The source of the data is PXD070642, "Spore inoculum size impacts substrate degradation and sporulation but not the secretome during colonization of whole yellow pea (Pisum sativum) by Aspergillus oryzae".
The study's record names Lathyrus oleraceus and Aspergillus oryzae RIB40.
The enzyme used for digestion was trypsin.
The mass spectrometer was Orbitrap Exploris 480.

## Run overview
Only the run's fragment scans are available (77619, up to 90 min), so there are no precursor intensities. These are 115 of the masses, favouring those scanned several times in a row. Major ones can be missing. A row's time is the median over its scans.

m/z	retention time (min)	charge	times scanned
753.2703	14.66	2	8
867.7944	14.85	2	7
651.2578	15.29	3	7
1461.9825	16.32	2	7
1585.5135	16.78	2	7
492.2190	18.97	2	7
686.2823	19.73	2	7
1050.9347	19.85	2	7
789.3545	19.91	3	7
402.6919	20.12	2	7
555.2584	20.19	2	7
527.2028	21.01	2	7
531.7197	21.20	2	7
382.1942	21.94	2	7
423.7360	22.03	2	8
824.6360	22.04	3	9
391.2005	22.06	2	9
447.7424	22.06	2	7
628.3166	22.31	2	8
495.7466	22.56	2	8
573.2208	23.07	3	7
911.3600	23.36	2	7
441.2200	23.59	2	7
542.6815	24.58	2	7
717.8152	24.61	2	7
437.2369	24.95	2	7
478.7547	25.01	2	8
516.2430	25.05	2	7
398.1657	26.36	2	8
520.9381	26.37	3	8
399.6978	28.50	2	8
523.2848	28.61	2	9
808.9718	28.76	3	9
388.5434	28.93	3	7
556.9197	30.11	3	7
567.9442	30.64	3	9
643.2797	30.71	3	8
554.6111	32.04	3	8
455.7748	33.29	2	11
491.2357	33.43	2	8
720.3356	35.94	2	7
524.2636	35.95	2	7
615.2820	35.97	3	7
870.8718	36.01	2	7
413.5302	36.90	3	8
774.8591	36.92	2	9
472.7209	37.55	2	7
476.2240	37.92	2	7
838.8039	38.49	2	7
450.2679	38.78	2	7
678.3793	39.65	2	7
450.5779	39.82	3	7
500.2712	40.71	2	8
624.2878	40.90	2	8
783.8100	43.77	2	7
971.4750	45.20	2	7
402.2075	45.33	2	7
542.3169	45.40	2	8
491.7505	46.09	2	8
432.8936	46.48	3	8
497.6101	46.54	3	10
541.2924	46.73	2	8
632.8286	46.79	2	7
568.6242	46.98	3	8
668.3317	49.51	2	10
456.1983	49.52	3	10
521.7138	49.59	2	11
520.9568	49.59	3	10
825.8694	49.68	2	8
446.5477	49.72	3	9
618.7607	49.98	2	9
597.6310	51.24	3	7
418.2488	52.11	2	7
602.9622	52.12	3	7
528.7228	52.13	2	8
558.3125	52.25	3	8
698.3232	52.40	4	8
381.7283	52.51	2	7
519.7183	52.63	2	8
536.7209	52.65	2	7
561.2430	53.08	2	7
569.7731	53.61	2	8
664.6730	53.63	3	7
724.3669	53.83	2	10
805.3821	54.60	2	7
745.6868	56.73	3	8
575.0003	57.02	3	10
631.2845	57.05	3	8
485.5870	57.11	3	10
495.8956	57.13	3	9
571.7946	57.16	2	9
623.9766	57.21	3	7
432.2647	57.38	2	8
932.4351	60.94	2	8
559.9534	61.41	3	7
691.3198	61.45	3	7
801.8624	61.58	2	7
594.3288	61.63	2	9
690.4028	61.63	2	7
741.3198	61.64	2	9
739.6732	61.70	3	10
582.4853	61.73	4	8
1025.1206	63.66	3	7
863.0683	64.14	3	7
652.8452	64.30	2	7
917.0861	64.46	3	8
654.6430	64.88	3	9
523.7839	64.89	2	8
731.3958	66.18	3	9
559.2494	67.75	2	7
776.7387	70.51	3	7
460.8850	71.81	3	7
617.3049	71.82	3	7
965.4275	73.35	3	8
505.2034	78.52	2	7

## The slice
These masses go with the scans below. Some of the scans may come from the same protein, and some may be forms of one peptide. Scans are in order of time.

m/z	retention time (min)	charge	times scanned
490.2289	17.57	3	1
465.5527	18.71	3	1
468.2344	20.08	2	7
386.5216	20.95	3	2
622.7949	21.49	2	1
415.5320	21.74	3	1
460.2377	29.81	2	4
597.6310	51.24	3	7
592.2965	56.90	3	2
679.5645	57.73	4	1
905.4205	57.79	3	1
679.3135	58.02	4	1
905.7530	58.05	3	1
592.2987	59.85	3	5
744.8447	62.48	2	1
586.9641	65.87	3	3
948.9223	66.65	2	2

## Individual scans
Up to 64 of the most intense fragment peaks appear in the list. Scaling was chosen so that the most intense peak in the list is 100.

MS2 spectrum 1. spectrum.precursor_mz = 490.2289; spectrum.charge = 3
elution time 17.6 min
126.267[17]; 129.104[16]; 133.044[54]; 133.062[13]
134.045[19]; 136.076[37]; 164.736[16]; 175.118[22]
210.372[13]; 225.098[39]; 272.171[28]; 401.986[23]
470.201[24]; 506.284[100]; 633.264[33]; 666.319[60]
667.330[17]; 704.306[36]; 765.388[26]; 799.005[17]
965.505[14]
Suggested sequence: SHSSAYAVC(cam)PHPR (confidence 0.99)
From: Dipeptidase (AO090023000428, Q2UHJ0)
Annotated peaks:
y1: 175.12
y2: 272.17
y4: 506.28
y5: 666.32
y6: 765.39
b2: 225.10
b5: 470.20
b6: 633.26
b7: 704.31
imm(C(cam)): 133.04
imm(Y): 136.08

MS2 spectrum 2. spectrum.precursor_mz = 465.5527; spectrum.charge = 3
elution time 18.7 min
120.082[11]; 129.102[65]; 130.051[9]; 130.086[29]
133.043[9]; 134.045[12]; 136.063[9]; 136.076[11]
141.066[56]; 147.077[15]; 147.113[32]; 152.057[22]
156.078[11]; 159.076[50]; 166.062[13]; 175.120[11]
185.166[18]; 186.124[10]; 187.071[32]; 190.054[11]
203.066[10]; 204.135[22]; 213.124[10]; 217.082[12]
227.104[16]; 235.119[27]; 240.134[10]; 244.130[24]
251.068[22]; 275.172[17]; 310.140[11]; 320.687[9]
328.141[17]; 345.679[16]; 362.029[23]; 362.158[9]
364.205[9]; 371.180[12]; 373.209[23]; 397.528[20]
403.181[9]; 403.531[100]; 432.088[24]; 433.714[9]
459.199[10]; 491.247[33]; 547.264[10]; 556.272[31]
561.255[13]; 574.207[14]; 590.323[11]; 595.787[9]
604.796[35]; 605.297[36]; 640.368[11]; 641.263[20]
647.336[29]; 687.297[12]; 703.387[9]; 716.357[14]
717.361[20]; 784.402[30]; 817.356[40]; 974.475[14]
Suggested sequence: ADPHW(kyn)HGVSEAGK (confidence 0.90)
From: Dipeptidase (AO090023000428, Q2UHJ0)
Annotated peaks:
y1: 147.11
y2: 204.14
y3: 275.17
y5: 491.25
y7: 647.34
y8: 784.40
y9: 974.48
y10^2+: 556.27
y10^3+: 371.18
y11^2+: 604.80
y11^3+: 403.53
b2: 187.07
y1-H2O: 129.10
y1-NH3: 130.09
y2-H2O: 186.12
y10-H2O^2+: 547.26
y11-H2O^2+: 595.79
a2: 159.08
GVS internal: 244.13
y11^2+ isotope: 605.30

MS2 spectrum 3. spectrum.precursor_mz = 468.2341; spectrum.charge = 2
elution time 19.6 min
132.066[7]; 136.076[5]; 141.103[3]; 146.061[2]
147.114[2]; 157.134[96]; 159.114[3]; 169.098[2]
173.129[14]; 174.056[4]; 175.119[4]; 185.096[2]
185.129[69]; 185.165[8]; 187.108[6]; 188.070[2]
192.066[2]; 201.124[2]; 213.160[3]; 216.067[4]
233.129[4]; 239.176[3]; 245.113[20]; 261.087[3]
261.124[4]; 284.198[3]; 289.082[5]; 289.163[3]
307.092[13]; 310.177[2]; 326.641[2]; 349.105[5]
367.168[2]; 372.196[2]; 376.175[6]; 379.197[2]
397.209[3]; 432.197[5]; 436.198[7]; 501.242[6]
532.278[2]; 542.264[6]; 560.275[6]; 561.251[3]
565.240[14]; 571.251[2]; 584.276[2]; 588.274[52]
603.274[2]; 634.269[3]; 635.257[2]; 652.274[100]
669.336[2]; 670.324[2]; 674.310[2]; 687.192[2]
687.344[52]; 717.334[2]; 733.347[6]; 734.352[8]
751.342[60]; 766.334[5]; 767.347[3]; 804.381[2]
Suggested sequence: ALVSEM(ox)NR (confidence 0.99)
From: Dipeptidase (AO090023000428, Q2UHJ0)
Annotated peaks:
y1: 175.12
y2: 289.16
y3: 436.20
y4: 565.24
y5: 652.27
y5^2+: 326.64
y6: 751.34
y6^2+: 376.18
b2: 185.13
b3: 284.20
y4-CH4SO: 501.24
y5-CH4SO: 588.27
y5-H2O: 634.27
y6-CH4SO: 687.34
y6-H2O^2+: 367.17
a2: 157.13
VS-CO internal: 159.11
VS-H2O internal: 169.10
LV-CO internal: 185.17
VS internal: 187.11
LV internal: 213.16

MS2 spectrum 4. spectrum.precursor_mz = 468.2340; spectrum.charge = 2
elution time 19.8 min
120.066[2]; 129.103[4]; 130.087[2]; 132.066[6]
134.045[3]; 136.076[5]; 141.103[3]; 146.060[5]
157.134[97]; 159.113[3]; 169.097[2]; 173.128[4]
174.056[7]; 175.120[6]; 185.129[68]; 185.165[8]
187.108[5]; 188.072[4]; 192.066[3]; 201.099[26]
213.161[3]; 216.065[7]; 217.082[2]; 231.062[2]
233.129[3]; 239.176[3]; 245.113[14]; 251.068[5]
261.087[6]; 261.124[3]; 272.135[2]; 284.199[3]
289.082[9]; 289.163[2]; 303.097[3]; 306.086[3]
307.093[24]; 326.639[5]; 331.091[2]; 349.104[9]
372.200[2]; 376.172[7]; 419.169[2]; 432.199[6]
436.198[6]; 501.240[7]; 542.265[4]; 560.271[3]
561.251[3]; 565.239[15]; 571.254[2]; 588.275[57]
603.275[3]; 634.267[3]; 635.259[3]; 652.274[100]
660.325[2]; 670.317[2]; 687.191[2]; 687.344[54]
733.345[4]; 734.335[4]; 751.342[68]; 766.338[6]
The same precursor as scan 3 and at about the same time. Shared peaks include scan 3's y1, y2, y3, y4, y5, y5^2+, y6 and y6^2+.
Suggested sequence: ALVSEM(ox)NR (confidence 0.99)
From: Dipeptidase (AO090023000428, Q2UHJ0)
Annotated peaks:
y1: 175.12
y2: 289.16
y3: 436.20
y4: 565.24
y5: 652.27
y5^2+: 326.64
y6: 751.34
y6^2+: 376.17
b2: 185.13
b3: 284.20
y2-NH3: 272.14
y3-CH4SO: 372.20
y3-NH3: 419.17
y4-CH4SO: 501.24
y5-CH4SO: 588.28
y5-H2O: 634.27
y6-CH4SO: 687.34
a2: 157.13
VS-CO internal: 159.11
VS-H2O internal: 169.10
LV-CO internal: 185.17
VS internal: 187.11
LV internal: 213.16
SE internal: 217.08

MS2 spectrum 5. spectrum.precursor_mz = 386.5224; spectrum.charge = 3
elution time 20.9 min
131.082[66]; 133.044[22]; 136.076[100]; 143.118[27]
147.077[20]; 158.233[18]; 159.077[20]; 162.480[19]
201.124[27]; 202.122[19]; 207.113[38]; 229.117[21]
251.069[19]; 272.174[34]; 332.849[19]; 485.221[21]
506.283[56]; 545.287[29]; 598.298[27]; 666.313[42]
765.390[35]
Compared with scan 1, this peptide measures about 311.12 Da lighter. Shared peaks include that scan's y2, y4, y5 and y6. Shifted by that mass: scan 1's b5 to 159.08 (b2 here).
Suggested sequence: SAYAVC(cam)PHPR (confidence 0.99)
From: Dipeptidase (AO090023000428, Q2UHJ0)
Annotated peaks:
y2: 272.17
y4: 506.28
y5: 666.31
y6: 765.39
b2: 159.08
a2: 131.08
imm(C(cam)): 133.04
imm(Y): 136.08

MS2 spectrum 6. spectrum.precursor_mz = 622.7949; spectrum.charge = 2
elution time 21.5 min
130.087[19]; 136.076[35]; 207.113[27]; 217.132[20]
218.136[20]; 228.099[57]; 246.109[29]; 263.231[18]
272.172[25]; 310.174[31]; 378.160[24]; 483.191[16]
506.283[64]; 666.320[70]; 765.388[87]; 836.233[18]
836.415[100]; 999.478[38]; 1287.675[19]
Against scan 5, the neutral mass is about 87.03 Da heavier. The peaks in common include that scan's y2, y4, y5 and y6. Moved by the same mass: that scan's b2 to 246.11 (b3 here).
Suggested sequence: SSAYAVC(cam)PHPR (confidence 0.99)
From: Dipeptidase (AO090023000428, Q2UHJ0)
Annotated peaks:
y2: 272.17
y4: 506.28
y5: 666.32
y6: 765.39
y7: 836.42
y8: 999.48
b3: 246.11
b3-H2O: 228.10
imm(Y): 136.08

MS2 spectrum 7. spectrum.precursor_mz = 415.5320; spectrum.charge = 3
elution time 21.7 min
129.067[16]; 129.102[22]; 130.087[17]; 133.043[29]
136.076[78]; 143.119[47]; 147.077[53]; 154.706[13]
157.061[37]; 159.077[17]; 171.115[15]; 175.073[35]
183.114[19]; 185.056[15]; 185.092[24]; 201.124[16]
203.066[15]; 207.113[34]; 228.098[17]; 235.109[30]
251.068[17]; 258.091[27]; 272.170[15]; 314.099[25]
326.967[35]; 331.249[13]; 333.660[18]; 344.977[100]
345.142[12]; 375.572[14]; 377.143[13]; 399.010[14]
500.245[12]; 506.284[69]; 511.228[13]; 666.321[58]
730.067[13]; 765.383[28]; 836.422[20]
Same neutral mass as scan 6, at another charge and at about the same time. Shared peaks include scan 6's y2, y4, y5, y6 and y7.
Suggested sequence: SSAYAVC(cam)PHPR (confidence 0.99)
From: Dipeptidase (AO090023000428, Q2UHJ0)
Annotated peaks:
y2: 272.17
y4: 506.28
y5: 666.32
y5^2+: 333.66
y6: 765.38
y7: 836.42
y8^2+: 500.25
b2: 175.07
b2-H2O: 157.06
b3-H2O: 228.10
a2: 147.08
SA internal: 159.08
AY-CO internal: 207.11
AY internal: 235.11
C(cam)P internal: 258.09
imm(C(cam)): 133.04
imm(Y): 136.08

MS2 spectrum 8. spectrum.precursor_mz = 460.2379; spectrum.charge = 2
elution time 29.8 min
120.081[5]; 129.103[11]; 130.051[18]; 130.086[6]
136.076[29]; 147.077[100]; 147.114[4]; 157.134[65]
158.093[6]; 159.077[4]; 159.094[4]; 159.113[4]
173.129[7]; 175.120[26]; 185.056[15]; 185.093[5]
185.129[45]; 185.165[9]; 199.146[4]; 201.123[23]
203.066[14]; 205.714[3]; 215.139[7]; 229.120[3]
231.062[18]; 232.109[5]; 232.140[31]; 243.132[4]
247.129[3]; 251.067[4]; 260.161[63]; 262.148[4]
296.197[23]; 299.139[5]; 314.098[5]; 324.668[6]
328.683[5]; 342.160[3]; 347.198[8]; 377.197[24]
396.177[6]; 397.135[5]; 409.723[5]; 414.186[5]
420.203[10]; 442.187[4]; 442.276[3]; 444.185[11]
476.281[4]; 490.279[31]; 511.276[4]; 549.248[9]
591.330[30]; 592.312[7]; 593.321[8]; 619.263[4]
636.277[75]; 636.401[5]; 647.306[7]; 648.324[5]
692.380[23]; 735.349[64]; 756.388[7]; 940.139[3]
Compared with scan 4, this peptide measures about 15.99 Da lighter. Shared peaks include that scan's b2 and y1. Moved by the same mass: scan 4's y3 to 420.20, y4 to 549.25, y5 to 636.28, y6 to 735.35.
Suggested sequence: ALVSEMNR (confidence 0.98)
From: Dipeptidase (AO090023000428, Q2UHJ0)
Annotated peaks:
y1: 175.12
y3: 420.20
y4: 549.25
y5: 636.28
y6: 735.35
b2: 185.13
y1-NH3: 158.09
a2: 157.13

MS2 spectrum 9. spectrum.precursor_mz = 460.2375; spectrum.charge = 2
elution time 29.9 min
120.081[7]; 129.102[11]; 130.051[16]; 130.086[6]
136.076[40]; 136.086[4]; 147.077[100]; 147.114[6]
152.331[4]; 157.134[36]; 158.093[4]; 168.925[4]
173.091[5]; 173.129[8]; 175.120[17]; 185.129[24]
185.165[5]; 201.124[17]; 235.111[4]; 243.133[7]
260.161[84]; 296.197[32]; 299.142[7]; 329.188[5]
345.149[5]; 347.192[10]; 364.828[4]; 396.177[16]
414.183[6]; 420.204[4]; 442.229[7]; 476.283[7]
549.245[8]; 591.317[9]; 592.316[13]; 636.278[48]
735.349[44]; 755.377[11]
Same precursor as scan 8 and at about the same time. Shared peaks include scan 8's b2, y1, y3, y4, y5 and y6.
Suggested sequence: ALVSEMNR (confidence 0.99)
From: Dipeptidase (AO090023000428, Q2UHJ0)
Annotated peaks:
y1: 175.12
y3: 420.20
y4: 549.25
y5: 636.28
y6: 735.35
b2: 185.13
y1-NH3: 158.09
a2: 157.13

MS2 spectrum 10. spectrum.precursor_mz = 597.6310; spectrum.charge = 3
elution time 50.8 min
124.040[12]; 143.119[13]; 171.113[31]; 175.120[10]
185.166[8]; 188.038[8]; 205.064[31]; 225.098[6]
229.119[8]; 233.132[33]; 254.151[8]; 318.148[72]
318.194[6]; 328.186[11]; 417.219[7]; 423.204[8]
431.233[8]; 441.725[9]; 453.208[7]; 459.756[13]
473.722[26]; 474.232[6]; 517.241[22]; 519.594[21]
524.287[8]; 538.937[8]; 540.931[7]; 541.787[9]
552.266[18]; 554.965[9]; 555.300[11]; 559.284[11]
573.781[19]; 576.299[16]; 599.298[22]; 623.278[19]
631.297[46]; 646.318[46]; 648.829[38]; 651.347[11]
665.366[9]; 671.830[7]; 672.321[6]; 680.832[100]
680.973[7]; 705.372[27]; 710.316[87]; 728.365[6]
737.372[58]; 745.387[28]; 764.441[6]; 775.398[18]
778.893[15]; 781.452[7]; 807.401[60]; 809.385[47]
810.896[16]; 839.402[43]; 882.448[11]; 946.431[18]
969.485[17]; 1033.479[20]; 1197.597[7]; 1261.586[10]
Suggested sequence: LGM(ox)IVDLSHVSAETM(ox)R (confidence 0.99)
From: Dipeptidase (AO090023000428, Q2UHJ0)
Annotated peaks:
y1: 175.12
y3: 423.20
y5: 623.28
y6: 710.32
y7: 809.39
y8^2+: 473.72
y9: 1033.48
y9^2+: 517.24
y10^2+: 573.78
y11: 1261.59
y11^2+: 631.30
y12^2+: 680.83
y13^2+: 737.37
y14^2+: 810.90
y14^3+: 540.93
y15^2+: 839.40
b2: 171.11
b3: 318.15
b4: 431.23
y5-CH4SO: 559.28
y6-CH4SO: 646.32
y7-CH4SO: 745.39
y8-CH4SO: 882.45
y8-CH4SO^2+: 441.73
y10-CH4SO^2+: 541.79
y11-CH4SO^2+: 599.30
y12-CH4SO^2+: 648.83
y12-H2O^2+: 671.83
y12-NH3^2+: 672.32
y13-CH4SO^2+: 705.37
y13-H2O^2+: 728.37
y14-CH4SO^2+: 778.89
y15-CH4SO^2+: 807.40
b3-CH4SO: 254.15
b8-CH4SO: 781.45
a2: 143.12
prec-CH4SO^3+: 576.30
GM(ox) internal: 205.06
SH internal: 225.10
DL internal: 229.12
IVD internal: 328.19
GM(ox)IV internal: 417.22
DLSH internal: 453.21

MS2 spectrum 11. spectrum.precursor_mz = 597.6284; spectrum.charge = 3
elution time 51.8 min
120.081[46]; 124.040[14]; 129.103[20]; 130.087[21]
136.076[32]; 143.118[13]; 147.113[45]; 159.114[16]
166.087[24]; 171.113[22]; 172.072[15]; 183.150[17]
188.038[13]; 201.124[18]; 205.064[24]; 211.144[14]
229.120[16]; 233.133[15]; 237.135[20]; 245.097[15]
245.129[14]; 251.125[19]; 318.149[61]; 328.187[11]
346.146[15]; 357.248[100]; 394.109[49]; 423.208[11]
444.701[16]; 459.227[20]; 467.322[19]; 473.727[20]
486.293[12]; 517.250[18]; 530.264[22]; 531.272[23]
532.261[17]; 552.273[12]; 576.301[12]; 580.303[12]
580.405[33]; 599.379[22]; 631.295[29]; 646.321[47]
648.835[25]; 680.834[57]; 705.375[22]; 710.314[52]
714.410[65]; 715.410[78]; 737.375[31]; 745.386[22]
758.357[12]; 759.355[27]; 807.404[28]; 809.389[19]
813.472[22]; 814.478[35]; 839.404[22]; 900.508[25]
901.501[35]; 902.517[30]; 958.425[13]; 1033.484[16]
Same precursor as scan 10. Shared peaks include scan 10's y7, y8^2+, y9, y9^2+, y11^2+, y12^2+, y13^2+ and y15^2+.
Suggested sequence: LGM(ox)IVDLSHVSAETM(ox)R (confidence 0.99)
From: Dipeptidase (AO090023000428, Q2UHJ0)
Annotated peaks:
y3: 423.21
y6: 710.31
y7: 809.39
y8^2+: 473.73
y9: 1033.48
y9^2+: 517.25
y11^2+: 631.30
y12^2+: 680.83
y13^2+: 737.38
y15^2+: 839.40
b2: 171.11
b3: 318.15
y6-CH4SO: 646.32
y7-CH4SO: 745.39
y12-CH4SO^2+: 648.84
y13-CH4SO^2+: 705.38
y15-CH4SO^2+: 807.40
a2: 143.12
prec-CH4SO^3+: 576.30
IVD internal: 328.19

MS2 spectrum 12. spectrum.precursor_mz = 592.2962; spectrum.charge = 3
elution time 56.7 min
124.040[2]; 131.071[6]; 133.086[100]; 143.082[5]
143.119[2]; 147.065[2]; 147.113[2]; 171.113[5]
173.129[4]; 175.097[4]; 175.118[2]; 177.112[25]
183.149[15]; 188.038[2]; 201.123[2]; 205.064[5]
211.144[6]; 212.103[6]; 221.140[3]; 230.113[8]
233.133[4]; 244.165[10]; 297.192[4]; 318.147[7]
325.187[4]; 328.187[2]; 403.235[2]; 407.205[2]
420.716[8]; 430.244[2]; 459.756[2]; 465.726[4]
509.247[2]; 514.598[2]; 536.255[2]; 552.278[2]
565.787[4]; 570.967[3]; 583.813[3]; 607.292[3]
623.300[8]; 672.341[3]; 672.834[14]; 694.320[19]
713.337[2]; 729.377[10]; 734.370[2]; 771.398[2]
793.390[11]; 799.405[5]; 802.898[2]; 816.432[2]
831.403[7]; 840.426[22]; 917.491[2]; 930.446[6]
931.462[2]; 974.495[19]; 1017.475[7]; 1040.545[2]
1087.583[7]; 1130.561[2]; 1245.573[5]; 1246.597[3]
Against scan 11, this peptide measures about 16.00 Da lighter. Recurring here: that scan's b2 and b3. Moved by the same mass, divided by the ion's charge: that scan's y3 to 407.21, y6 to 694.32, y7 to 793.39, y8^2+ to 465.73, y9 to 1017.48.
Suggested sequence: LGM(ox)IVDLSHVSAETMR (confidence 0.99)
From: Dipeptidase (AO090023000428, Q2UHJ0)
Annotated peaks:
y1: 175.12
y3: 407.21
y4: 536.26
y5: 607.29
y6: 694.32
y7: 793.39
y8: 930.45
y8^2+: 465.73
y9: 1017.48
y9^2+: 509.25
y10: 1130.56
y10^2+: 565.79
y11: 1245.57
y11^2+: 623.30
y12^2+: 672.83
y13^2+: 729.38
y14^2+: 802.90
y15^2+: 831.40
b2: 171.11
b3: 318.15
y15-CH4SO^2+: 799.41
a2: 143.12
prec-CH4SO^3+: 570.97
IVD internal: 328.19
Probably mixed in: AASLPASFSGFK (2+, m/z 591.81): b2 143.08, y1 147.11, b3 230.11, y6 672.34, y8 840.43, y10 1040.55

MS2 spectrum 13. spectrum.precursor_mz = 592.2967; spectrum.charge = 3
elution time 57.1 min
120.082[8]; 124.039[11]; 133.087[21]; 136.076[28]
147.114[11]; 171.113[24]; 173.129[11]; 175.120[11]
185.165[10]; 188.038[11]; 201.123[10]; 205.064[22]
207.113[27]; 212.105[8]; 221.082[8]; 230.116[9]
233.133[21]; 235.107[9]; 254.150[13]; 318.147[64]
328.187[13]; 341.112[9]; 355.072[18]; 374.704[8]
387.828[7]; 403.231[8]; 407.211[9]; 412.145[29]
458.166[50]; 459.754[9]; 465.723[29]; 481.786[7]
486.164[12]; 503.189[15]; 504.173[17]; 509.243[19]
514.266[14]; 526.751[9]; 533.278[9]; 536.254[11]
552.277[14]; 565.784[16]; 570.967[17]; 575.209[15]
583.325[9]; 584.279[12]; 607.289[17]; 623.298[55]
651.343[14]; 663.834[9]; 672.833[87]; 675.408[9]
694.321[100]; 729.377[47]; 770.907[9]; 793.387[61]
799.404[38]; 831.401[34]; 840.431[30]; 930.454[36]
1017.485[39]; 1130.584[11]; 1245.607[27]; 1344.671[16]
Same precursor as scan 12 and at about the same time. The peaks in common include that scan's y9, y9^2+, y10, y10^2+, y11^2+, y12^2+, y13^2+ and y15^2+.
Suggested sequence: LGM(ox)IVDLSHVSAETMR (confidence 0.99)
From: Dipeptidase (AO090023000428, Q2UHJ0)
Annotated peaks:
y1: 175.12
y3: 407.21
y4: 536.25
y5: 607.29
y6: 694.32
y7: 793.39
y8: 930.45
y8^2+: 465.72
y9: 1017.49
y9^2+: 509.24
y10: 1130.58
y10^2+: 565.78
y11: 1245.61
y11^2+: 623.30
y12: 1344.67
y12^2+: 672.83
y13^2+: 729.38
y15^2+: 831.40
b2: 171.11
b3: 318.15
y12-H2O^2+: 663.83
y15-CH4SO^2+: 799.40
b3-CH4SO: 254.15
prec-CH4SO^3+: 570.97
LS-CO internal: 173.13
LS internal: 201.12
GM(ox) internal: 205.06
IVD internal: 328.19

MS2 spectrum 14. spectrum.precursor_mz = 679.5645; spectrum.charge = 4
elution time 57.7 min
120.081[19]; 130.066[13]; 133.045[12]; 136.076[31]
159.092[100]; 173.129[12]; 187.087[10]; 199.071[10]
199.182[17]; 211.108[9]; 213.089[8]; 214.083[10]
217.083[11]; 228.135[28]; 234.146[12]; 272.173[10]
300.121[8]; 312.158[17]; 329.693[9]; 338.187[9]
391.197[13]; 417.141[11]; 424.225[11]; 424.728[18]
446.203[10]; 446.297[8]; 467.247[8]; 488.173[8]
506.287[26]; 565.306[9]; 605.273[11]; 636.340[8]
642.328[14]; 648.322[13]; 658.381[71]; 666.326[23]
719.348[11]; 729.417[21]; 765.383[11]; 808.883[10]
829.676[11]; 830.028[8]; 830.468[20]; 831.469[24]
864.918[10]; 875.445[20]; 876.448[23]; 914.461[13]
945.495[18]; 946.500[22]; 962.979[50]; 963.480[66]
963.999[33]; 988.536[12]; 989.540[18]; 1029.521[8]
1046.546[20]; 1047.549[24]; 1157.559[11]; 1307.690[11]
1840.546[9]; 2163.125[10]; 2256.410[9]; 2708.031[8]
Suggested sequence: DDWAGSSAPVIFSHSSAYAVC(cam)PHPR picked at isotope +1 (confidence 0.90)
From: Dipeptidase (AO090023000428, Q2UHJ0)
Annotated peaks:
y2: 272.17
y4: 506.29
y5: 666.33
y6: 765.38
y10: 1157.56
y15^2+: 864.92
y16^2+: 914.46
y17^2+: 962.98
y17^3+: 642.33
b3: 417.14
b4: 488.17
imm(F): 120.08
imm(C(cam)): 133.05
imm(Y): 136.08
imm(W): 159.09
y17^2+ isotope: 963.48

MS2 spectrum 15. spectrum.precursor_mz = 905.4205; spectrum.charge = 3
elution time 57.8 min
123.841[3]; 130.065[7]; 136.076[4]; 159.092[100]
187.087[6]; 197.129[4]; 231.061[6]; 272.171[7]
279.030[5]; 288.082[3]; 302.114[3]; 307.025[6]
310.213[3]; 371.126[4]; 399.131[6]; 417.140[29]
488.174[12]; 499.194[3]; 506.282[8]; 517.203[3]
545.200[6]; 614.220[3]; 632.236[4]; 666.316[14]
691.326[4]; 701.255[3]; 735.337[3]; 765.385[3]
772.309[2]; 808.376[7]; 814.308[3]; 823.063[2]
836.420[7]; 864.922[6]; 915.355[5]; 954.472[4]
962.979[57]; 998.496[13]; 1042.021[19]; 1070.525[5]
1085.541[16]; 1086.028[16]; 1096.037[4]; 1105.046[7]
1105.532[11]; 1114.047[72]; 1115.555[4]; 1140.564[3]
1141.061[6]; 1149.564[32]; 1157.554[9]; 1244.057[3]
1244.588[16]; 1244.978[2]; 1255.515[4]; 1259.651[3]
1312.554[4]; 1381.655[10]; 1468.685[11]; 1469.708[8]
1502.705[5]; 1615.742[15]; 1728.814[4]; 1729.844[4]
Relative to scan 1, this peptide measures about 1245.57 Da heavier. The peaks in common include that scan's y2, y4, y5 and y6.
Suggested sequence: DDWAGSSAPVIFSHSSAYAVC(cam)PHPR (confidence 0.99)
From: Dipeptidase (AO090023000428, Q2UHJ0)
Annotated peaks:
y2: 272.17
y4: 506.28
y5: 666.32
y6: 765.39
y7: 836.42
y9: 1070.53
y10: 1157.55
y11: 1244.59
y12: 1381.66
y12^2+: 691.33
y13: 1468.69
y14: 1615.74
y14^2+: 808.38
y15: 1728.81
y15^2+: 864.92
y17^2+: 962.98
y18^2+: 998.50
y19^2+: 1042.02
y20^2+: 1085.54
y21^2+: 1114.05
y22^2+: 1149.56
b2: 231.06
b3: 417.14
b4: 488.17
b5: 545.20
b6: 632.24
y17-NH3^2+: 954.47
y21-H2O^2+: 1105.05
y21-NH3^2+: 1105.53
y22-H2O^2+: 1140.56
y22-NH3^2+: 1141.06
b3-H2O: 399.13
b6-H2O: 614.22
b7-H2O: 701.26
a5: 517.20
PV internal: 197.13
DW internal: 302.11
PVI internal: 310.21
imm(Y): 136.08
imm(W): 159.09

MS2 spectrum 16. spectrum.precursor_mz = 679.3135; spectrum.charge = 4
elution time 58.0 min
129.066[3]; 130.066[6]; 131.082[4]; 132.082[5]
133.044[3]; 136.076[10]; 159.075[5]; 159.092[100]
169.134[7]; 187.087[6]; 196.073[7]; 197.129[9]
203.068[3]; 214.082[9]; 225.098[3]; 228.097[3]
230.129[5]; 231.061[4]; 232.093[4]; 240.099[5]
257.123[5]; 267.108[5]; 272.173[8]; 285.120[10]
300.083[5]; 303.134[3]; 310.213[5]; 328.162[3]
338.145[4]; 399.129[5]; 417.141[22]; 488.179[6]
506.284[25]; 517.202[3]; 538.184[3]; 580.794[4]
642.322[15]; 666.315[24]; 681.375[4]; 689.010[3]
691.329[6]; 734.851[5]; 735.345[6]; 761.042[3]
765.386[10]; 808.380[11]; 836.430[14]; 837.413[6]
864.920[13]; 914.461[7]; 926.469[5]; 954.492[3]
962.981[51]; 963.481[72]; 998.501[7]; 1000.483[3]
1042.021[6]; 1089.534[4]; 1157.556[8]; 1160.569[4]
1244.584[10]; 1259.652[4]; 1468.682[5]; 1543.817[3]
Same neutral mass as scan 15, in a different charge state and at about the same time. Recurring here: that scan's y11, y12^2+, y13, y14^2+, y15^2+, y17^2+, y18^2+ and y19^2+.
Suggested sequence: DDWAGSSAPVIFSHSSAYAVC(cam)PHPR (confidence 0.99)
From: Dipeptidase (AO090023000428, Q2UHJ0)
Annotated peaks:
y2: 272.17
y4: 506.28
y5: 666.32
y6: 765.39
y7: 836.43
y10: 1157.56
y11: 1244.58
y12^2+: 691.33
y13: 1468.68
y13^2+: 734.85
y14^2+: 808.38
y15^2+: 864.92
y16^2+: 914.46
y17^2+: 962.98
y17^3+: 642.32
y18^2+: 998.50
y19^2+: 1042.02
b2: 231.06
b3: 417.14
b4: 488.18
b3-H2O: 399.13
a2: 203.07
AG internal: 129.07
SA-CO internal: 131.08
SA internal: 159.08
PV-CO internal: 169.13
PV internal: 197.13
GSS-H2O internal: 214.08
SH internal: 225.10
GSS internal: 232.09
AGSS internal: 303.13
PVI internal: 310.21
PVIFSH internal: 681.38
imm(C(cam)): 133.04
imm(Y): 136.08
imm(W): 159.09
y17^2+ isotope: 963.48

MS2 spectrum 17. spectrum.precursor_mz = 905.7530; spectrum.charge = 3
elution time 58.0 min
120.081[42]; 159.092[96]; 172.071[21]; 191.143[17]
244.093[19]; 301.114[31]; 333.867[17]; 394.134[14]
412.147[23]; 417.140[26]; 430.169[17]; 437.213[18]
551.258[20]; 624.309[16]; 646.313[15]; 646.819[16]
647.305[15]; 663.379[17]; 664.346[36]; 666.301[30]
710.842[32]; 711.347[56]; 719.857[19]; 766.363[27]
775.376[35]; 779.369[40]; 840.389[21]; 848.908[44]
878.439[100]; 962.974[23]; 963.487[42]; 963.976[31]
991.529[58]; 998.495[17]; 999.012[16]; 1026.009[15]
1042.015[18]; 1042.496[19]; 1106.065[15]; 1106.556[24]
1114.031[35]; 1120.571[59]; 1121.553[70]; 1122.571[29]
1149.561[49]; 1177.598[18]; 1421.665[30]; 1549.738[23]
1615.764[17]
Suggested sequence: DDWAGSSAPVIFSHSSAYAVC(cam)PHPR picked at isotope +1 (confidence 0.90)
From: Dipeptidase (AO090023000428, Q2UHJ0)
Annotated peaks:
y5: 666.30
y14: 1615.76
y17^2+: 962.97
y18^2+: 998.50
y19^2+: 1042.02
y21^2+: 1114.03
y22^2+: 1149.56
b3: 417.14
DWAG internal: 430.17
imm(F): 120.08
imm(W): 159.09

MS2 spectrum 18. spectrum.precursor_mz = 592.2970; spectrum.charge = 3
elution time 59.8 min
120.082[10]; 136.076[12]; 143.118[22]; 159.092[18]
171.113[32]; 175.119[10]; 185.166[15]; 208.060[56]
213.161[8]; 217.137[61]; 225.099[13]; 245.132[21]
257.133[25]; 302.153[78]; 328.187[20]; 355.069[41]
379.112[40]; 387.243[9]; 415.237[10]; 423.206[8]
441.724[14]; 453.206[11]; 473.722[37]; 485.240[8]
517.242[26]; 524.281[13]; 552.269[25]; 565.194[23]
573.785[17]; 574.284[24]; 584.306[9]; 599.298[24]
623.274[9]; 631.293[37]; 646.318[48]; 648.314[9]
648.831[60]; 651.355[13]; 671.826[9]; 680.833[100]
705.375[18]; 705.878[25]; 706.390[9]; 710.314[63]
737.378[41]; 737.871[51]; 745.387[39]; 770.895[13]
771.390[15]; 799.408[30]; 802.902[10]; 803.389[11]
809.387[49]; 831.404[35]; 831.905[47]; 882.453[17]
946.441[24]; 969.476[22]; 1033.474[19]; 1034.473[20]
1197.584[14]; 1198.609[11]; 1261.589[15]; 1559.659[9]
The same precursor as scan 13, but 3 min later. A modification may sit on another residue here, which would move the fragments between the two sites. The peaks in common include that scan's b2, y1 and y15^2+.
Suggested sequence: LGMIVDLSHVSAETM(ox)R (confidence 0.99)
From: Dipeptidase (AO090023000428, Q2UHJ0)
Annotated peaks:
y1: 175.12
y3: 423.21
y5: 623.27
y6: 710.31
y7: 809.39
y8: 946.44
y8^2+: 473.72
y9: 1033.47
y9^2+: 517.24
y10^2+: 573.79
y11: 1261.59
y11^2+: 631.29
y12^2+: 680.83
y13^2+: 737.38
y14^2+: 802.90
y15^2+: 831.40
b2: 171.11
b3: 302.15
b4: 415.24
y6-CH4SO: 646.32
y7-CH4SO: 745.39
y8-CH4SO^2+: 441.72
y9-CH4SO: 969.48
y9-CH4SO^2+: 485.24
y11-CH4SO: 1197.58
y11-CH4SO^2+: 599.30
y12-CH4SO^2+: 648.83
y12-H2O^2+: 671.83
y13-CH4SO^2+: 705.38
y14-CH4SO^2+: 770.90
y15-CH4SO^2+: 799.41
b10-H2O^2+: 524.28
a2: 143.12
a4: 387.24
IV-CO internal: 185.17
IV internal: 213.16
MI-CO internal: 217.14
SH internal: 225.10
MI internal: 245.13
IVD internal: 328.19
y10^2+ isotope: 574.28
y13-CH4SO^2+ isotope: 705.88
y14-CH4SO^2+ isotope: 771.39
y15^2+ isotope: 831.91
y9 isotope: 1034.47

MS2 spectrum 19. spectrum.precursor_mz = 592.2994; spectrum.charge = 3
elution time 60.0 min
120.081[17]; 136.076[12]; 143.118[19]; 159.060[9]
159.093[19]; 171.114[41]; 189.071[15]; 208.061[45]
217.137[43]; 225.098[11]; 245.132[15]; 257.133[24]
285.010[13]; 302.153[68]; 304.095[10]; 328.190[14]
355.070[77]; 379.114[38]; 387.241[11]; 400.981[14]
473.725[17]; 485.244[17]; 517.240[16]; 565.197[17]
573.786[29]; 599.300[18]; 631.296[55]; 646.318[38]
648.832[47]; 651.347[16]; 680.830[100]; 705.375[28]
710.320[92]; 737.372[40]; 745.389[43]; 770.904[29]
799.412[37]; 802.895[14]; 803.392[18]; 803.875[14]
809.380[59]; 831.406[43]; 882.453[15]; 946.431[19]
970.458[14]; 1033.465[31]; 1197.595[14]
Same precursor as scan 18 and at about the same time. Shared peaks include scan 18's y9, y9^2+, y10^2+, y11^2+, y12^2+, y13^2+, y14^2+ and y15^2+.
Suggested sequence: LGMIVDLSHVSAETM(ox)R (confidence 0.99)
From: Dipeptidase (AO090023000428, Q2UHJ0)
Annotated peaks:
y6: 710.32
y7: 809.38
y8: 946.43
y8^2+: 473.73
y9: 1033.47
y9^2+: 517.24
y10^2+: 573.79
y11^2+: 631.30
y12^2+: 680.83
y13^2+: 737.37
y14^2+: 802.90
y15^2+: 831.41
b2: 171.11
b3: 302.15
y6-CH4SO: 646.32
y7-CH4SO: 745.39
y9-CH4SO^2+: 485.24
y11-CH4SO^2+: 599.30
y12-CH4SO^2+: 648.83
y13-CH4SO^2+: 705.38
a2: 143.12
MI-CO internal: 217.14
SH internal: 225.10
MI internal: 245.13
IVD internal: 328.19
y14^2+ isotope: 803.39

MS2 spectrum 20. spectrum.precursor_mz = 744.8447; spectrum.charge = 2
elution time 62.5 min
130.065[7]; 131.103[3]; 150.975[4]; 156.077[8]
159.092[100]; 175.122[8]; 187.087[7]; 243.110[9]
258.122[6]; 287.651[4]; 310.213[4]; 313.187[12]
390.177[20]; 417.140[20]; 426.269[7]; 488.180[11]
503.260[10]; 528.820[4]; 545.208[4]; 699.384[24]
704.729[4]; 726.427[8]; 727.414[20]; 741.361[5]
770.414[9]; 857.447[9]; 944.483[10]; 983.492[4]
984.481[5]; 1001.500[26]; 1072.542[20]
Compared with scan 15, this peptide measures about 1225.56 Da lighter. Shared peaks include that scan's b3, b4 and b5. Moved by the same mass: scan 15's y14 to 390.18 (y3 here), y15 to 503.26 (y4 here).
Suggested sequence: DDWAGSSAPVIFSH (confidence 0.99)
From: Dipeptidase (AO090023000428, Q2UHJ0)
Annotated peaks:
y1: 156.08
y2: 243.11
y3: 390.18
y4: 503.26
y6: 699.38
y7: 770.41
y8: 857.45
y9: 944.48
y10: 1001.50
y11: 1072.54
b3: 417.14
b4: 488.18
b5: 545.21
y10-H2O: 983.49
WA internal: 258.12
PVI internal: 310.21
imm(W): 159.09

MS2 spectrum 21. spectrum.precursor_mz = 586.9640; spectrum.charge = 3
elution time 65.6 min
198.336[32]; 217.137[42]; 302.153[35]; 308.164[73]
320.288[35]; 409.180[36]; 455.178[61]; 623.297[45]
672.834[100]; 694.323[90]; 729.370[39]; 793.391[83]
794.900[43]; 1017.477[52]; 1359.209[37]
Compared with scan 12, this peptide measures about 16.00 Da lighter. Shared peaks include that scan's y6, y7, y9, y11^2+, y12^2+ and y13^2+. Shifted by that mass, divided by the ion's charge: that scan's b3 to 302.15, y14^2+ to 794.90.
Suggested sequence: LGMIVDLSHVSAETMR (confidence 0.90)
From: Dipeptidase (AO090023000428, Q2UHJ0)
Annotated peaks:
y6: 694.32
y7: 793.39
y9: 1017.48
y11^2+: 623.30
y12^2+: 672.83
y13^2+: 729.37
y14^2+: 794.90
b3: 302.15

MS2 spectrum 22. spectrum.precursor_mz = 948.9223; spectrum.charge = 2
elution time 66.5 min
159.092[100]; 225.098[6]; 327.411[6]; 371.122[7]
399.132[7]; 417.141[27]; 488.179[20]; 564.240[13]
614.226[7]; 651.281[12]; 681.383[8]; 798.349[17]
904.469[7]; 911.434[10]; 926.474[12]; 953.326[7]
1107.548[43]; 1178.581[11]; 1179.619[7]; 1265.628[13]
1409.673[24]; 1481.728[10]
Relative to scan 20, the neutral mass is about 408.16 Da heavier. Recurring here: that scan's b3 and b4. Moved by the same mass: scan 20's y1 to 564.24 (y5 here), y2 to 651.28 (y6 here), y3 to 798.35 (y7 here), y4 to 911.43 (y8 here), y6 to 1107.55 (y10 here).
Suggested sequence: DDWAGSSAPVIFSHSSAY (confidence 0.99)
From: Dipeptidase (AO090023000428, Q2UHJ0)
Annotated peaks:
y5: 564.24
y6: 651.28
y7: 798.35
y8: 911.43
y10: 1107.55
y11: 1178.58
y12: 1265.63
y14: 1409.67
b3: 417.14
b4: 488.18
b3-H2O: 399.13
b6-H2O: 614.23
SH internal: 225.10
imm(W): 159.09

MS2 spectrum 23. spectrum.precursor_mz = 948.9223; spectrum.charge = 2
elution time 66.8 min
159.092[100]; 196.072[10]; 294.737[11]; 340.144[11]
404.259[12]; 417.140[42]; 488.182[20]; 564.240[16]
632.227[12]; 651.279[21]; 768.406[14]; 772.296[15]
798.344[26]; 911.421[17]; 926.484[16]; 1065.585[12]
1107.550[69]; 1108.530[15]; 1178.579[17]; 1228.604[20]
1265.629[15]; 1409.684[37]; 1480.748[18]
Same precursor as scan 22 and at about the same time. Shared peaks include that scan's y5, y6, y7, y8, y10, y11, y12 and y14.
Suggested sequence: DDWAGSSAPVIFSHSSAY (confidence 0.99)
From: Dipeptidase (AO090023000428, Q2UHJ0)
Annotated peaks:
y3: 340.14
y5: 564.24
y6: 651.28
y7: 798.34
y8: 911.42
y10: 1107.55
y11: 1178.58
y12: 1265.63
y14: 1409.68
b3: 417.14
b4: 488.18
b6: 632.23
b8-H2O: 772.30
imm(W): 159.09

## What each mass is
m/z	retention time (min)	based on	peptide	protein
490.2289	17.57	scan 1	SHSSAYAVC(cam)PHPR	Dipeptidase (Q2UHJ0)
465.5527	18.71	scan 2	ADPHW(kyn)HGVSEAGK	Dipeptidase (Q2UHJ0)
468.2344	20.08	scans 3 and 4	ALVSEM(ox)NR	Dipeptidase (Q2UHJ0)
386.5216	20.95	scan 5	SAYAVC(cam)PHPR	Dipeptidase (Q2UHJ0)
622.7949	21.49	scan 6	SSAYAVC(cam)PHPR	Dipeptidase (Q2UHJ0)
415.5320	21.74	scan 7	SSAYAVC(cam)PHPR	Dipeptidase (Q2UHJ0)
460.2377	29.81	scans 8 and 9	ALVSEMNR	Dipeptidase (Q2UHJ0)
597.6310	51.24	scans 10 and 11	LGM(ox)IVDLSHVSAETM(ox)R	Dipeptidase (Q2UHJ0)
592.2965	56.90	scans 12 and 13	LGM(ox)IVDLSHVSAETMR	Dipeptidase (Q2UHJ0)
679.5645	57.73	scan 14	DDWAGSSAPVIFSHSSAYAVC(cam)PHPR picked at isotope +1	Dipeptidase (Q2UHJ0)
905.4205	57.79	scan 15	DDWAGSSAPVIFSHSSAYAVC(cam)PHPR	Dipeptidase (Q2UHJ0)
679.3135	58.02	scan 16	DDWAGSSAPVIFSHSSAYAVC(cam)PHPR	Dipeptidase (Q2UHJ0)
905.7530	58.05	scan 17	DDWAGSSAPVIFSHSSAYAVC(cam)PHPR picked at isotope +1	Dipeptidase (Q2UHJ0)
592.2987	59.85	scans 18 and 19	LGMIVDLSHVSAETM(ox)R	Dipeptidase (Q2UHJ0)
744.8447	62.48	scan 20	DDWAGSSAPVIFSH	Dipeptidase (Q2UHJ0)
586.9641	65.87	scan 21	LGMIVDLSHVSAETMR	Dipeptidase (Q2UHJ0)
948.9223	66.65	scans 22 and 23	DDWAGSSAPVIFSHSSAY	Dipeptidase (Q2UHJ0)

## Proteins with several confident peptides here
- Scans 1, 2, 3, 4, 5, 6, 7, 8, 9, 10, 11, 12, 13, 14, 15, 16, 17, 18, 19, 20, 21, 22 and 23: 9 peptides of Dipeptidase (AO090023000428, Q2UHJ0). These scans cover residues 174-210 and 218-242 of its 384 residues.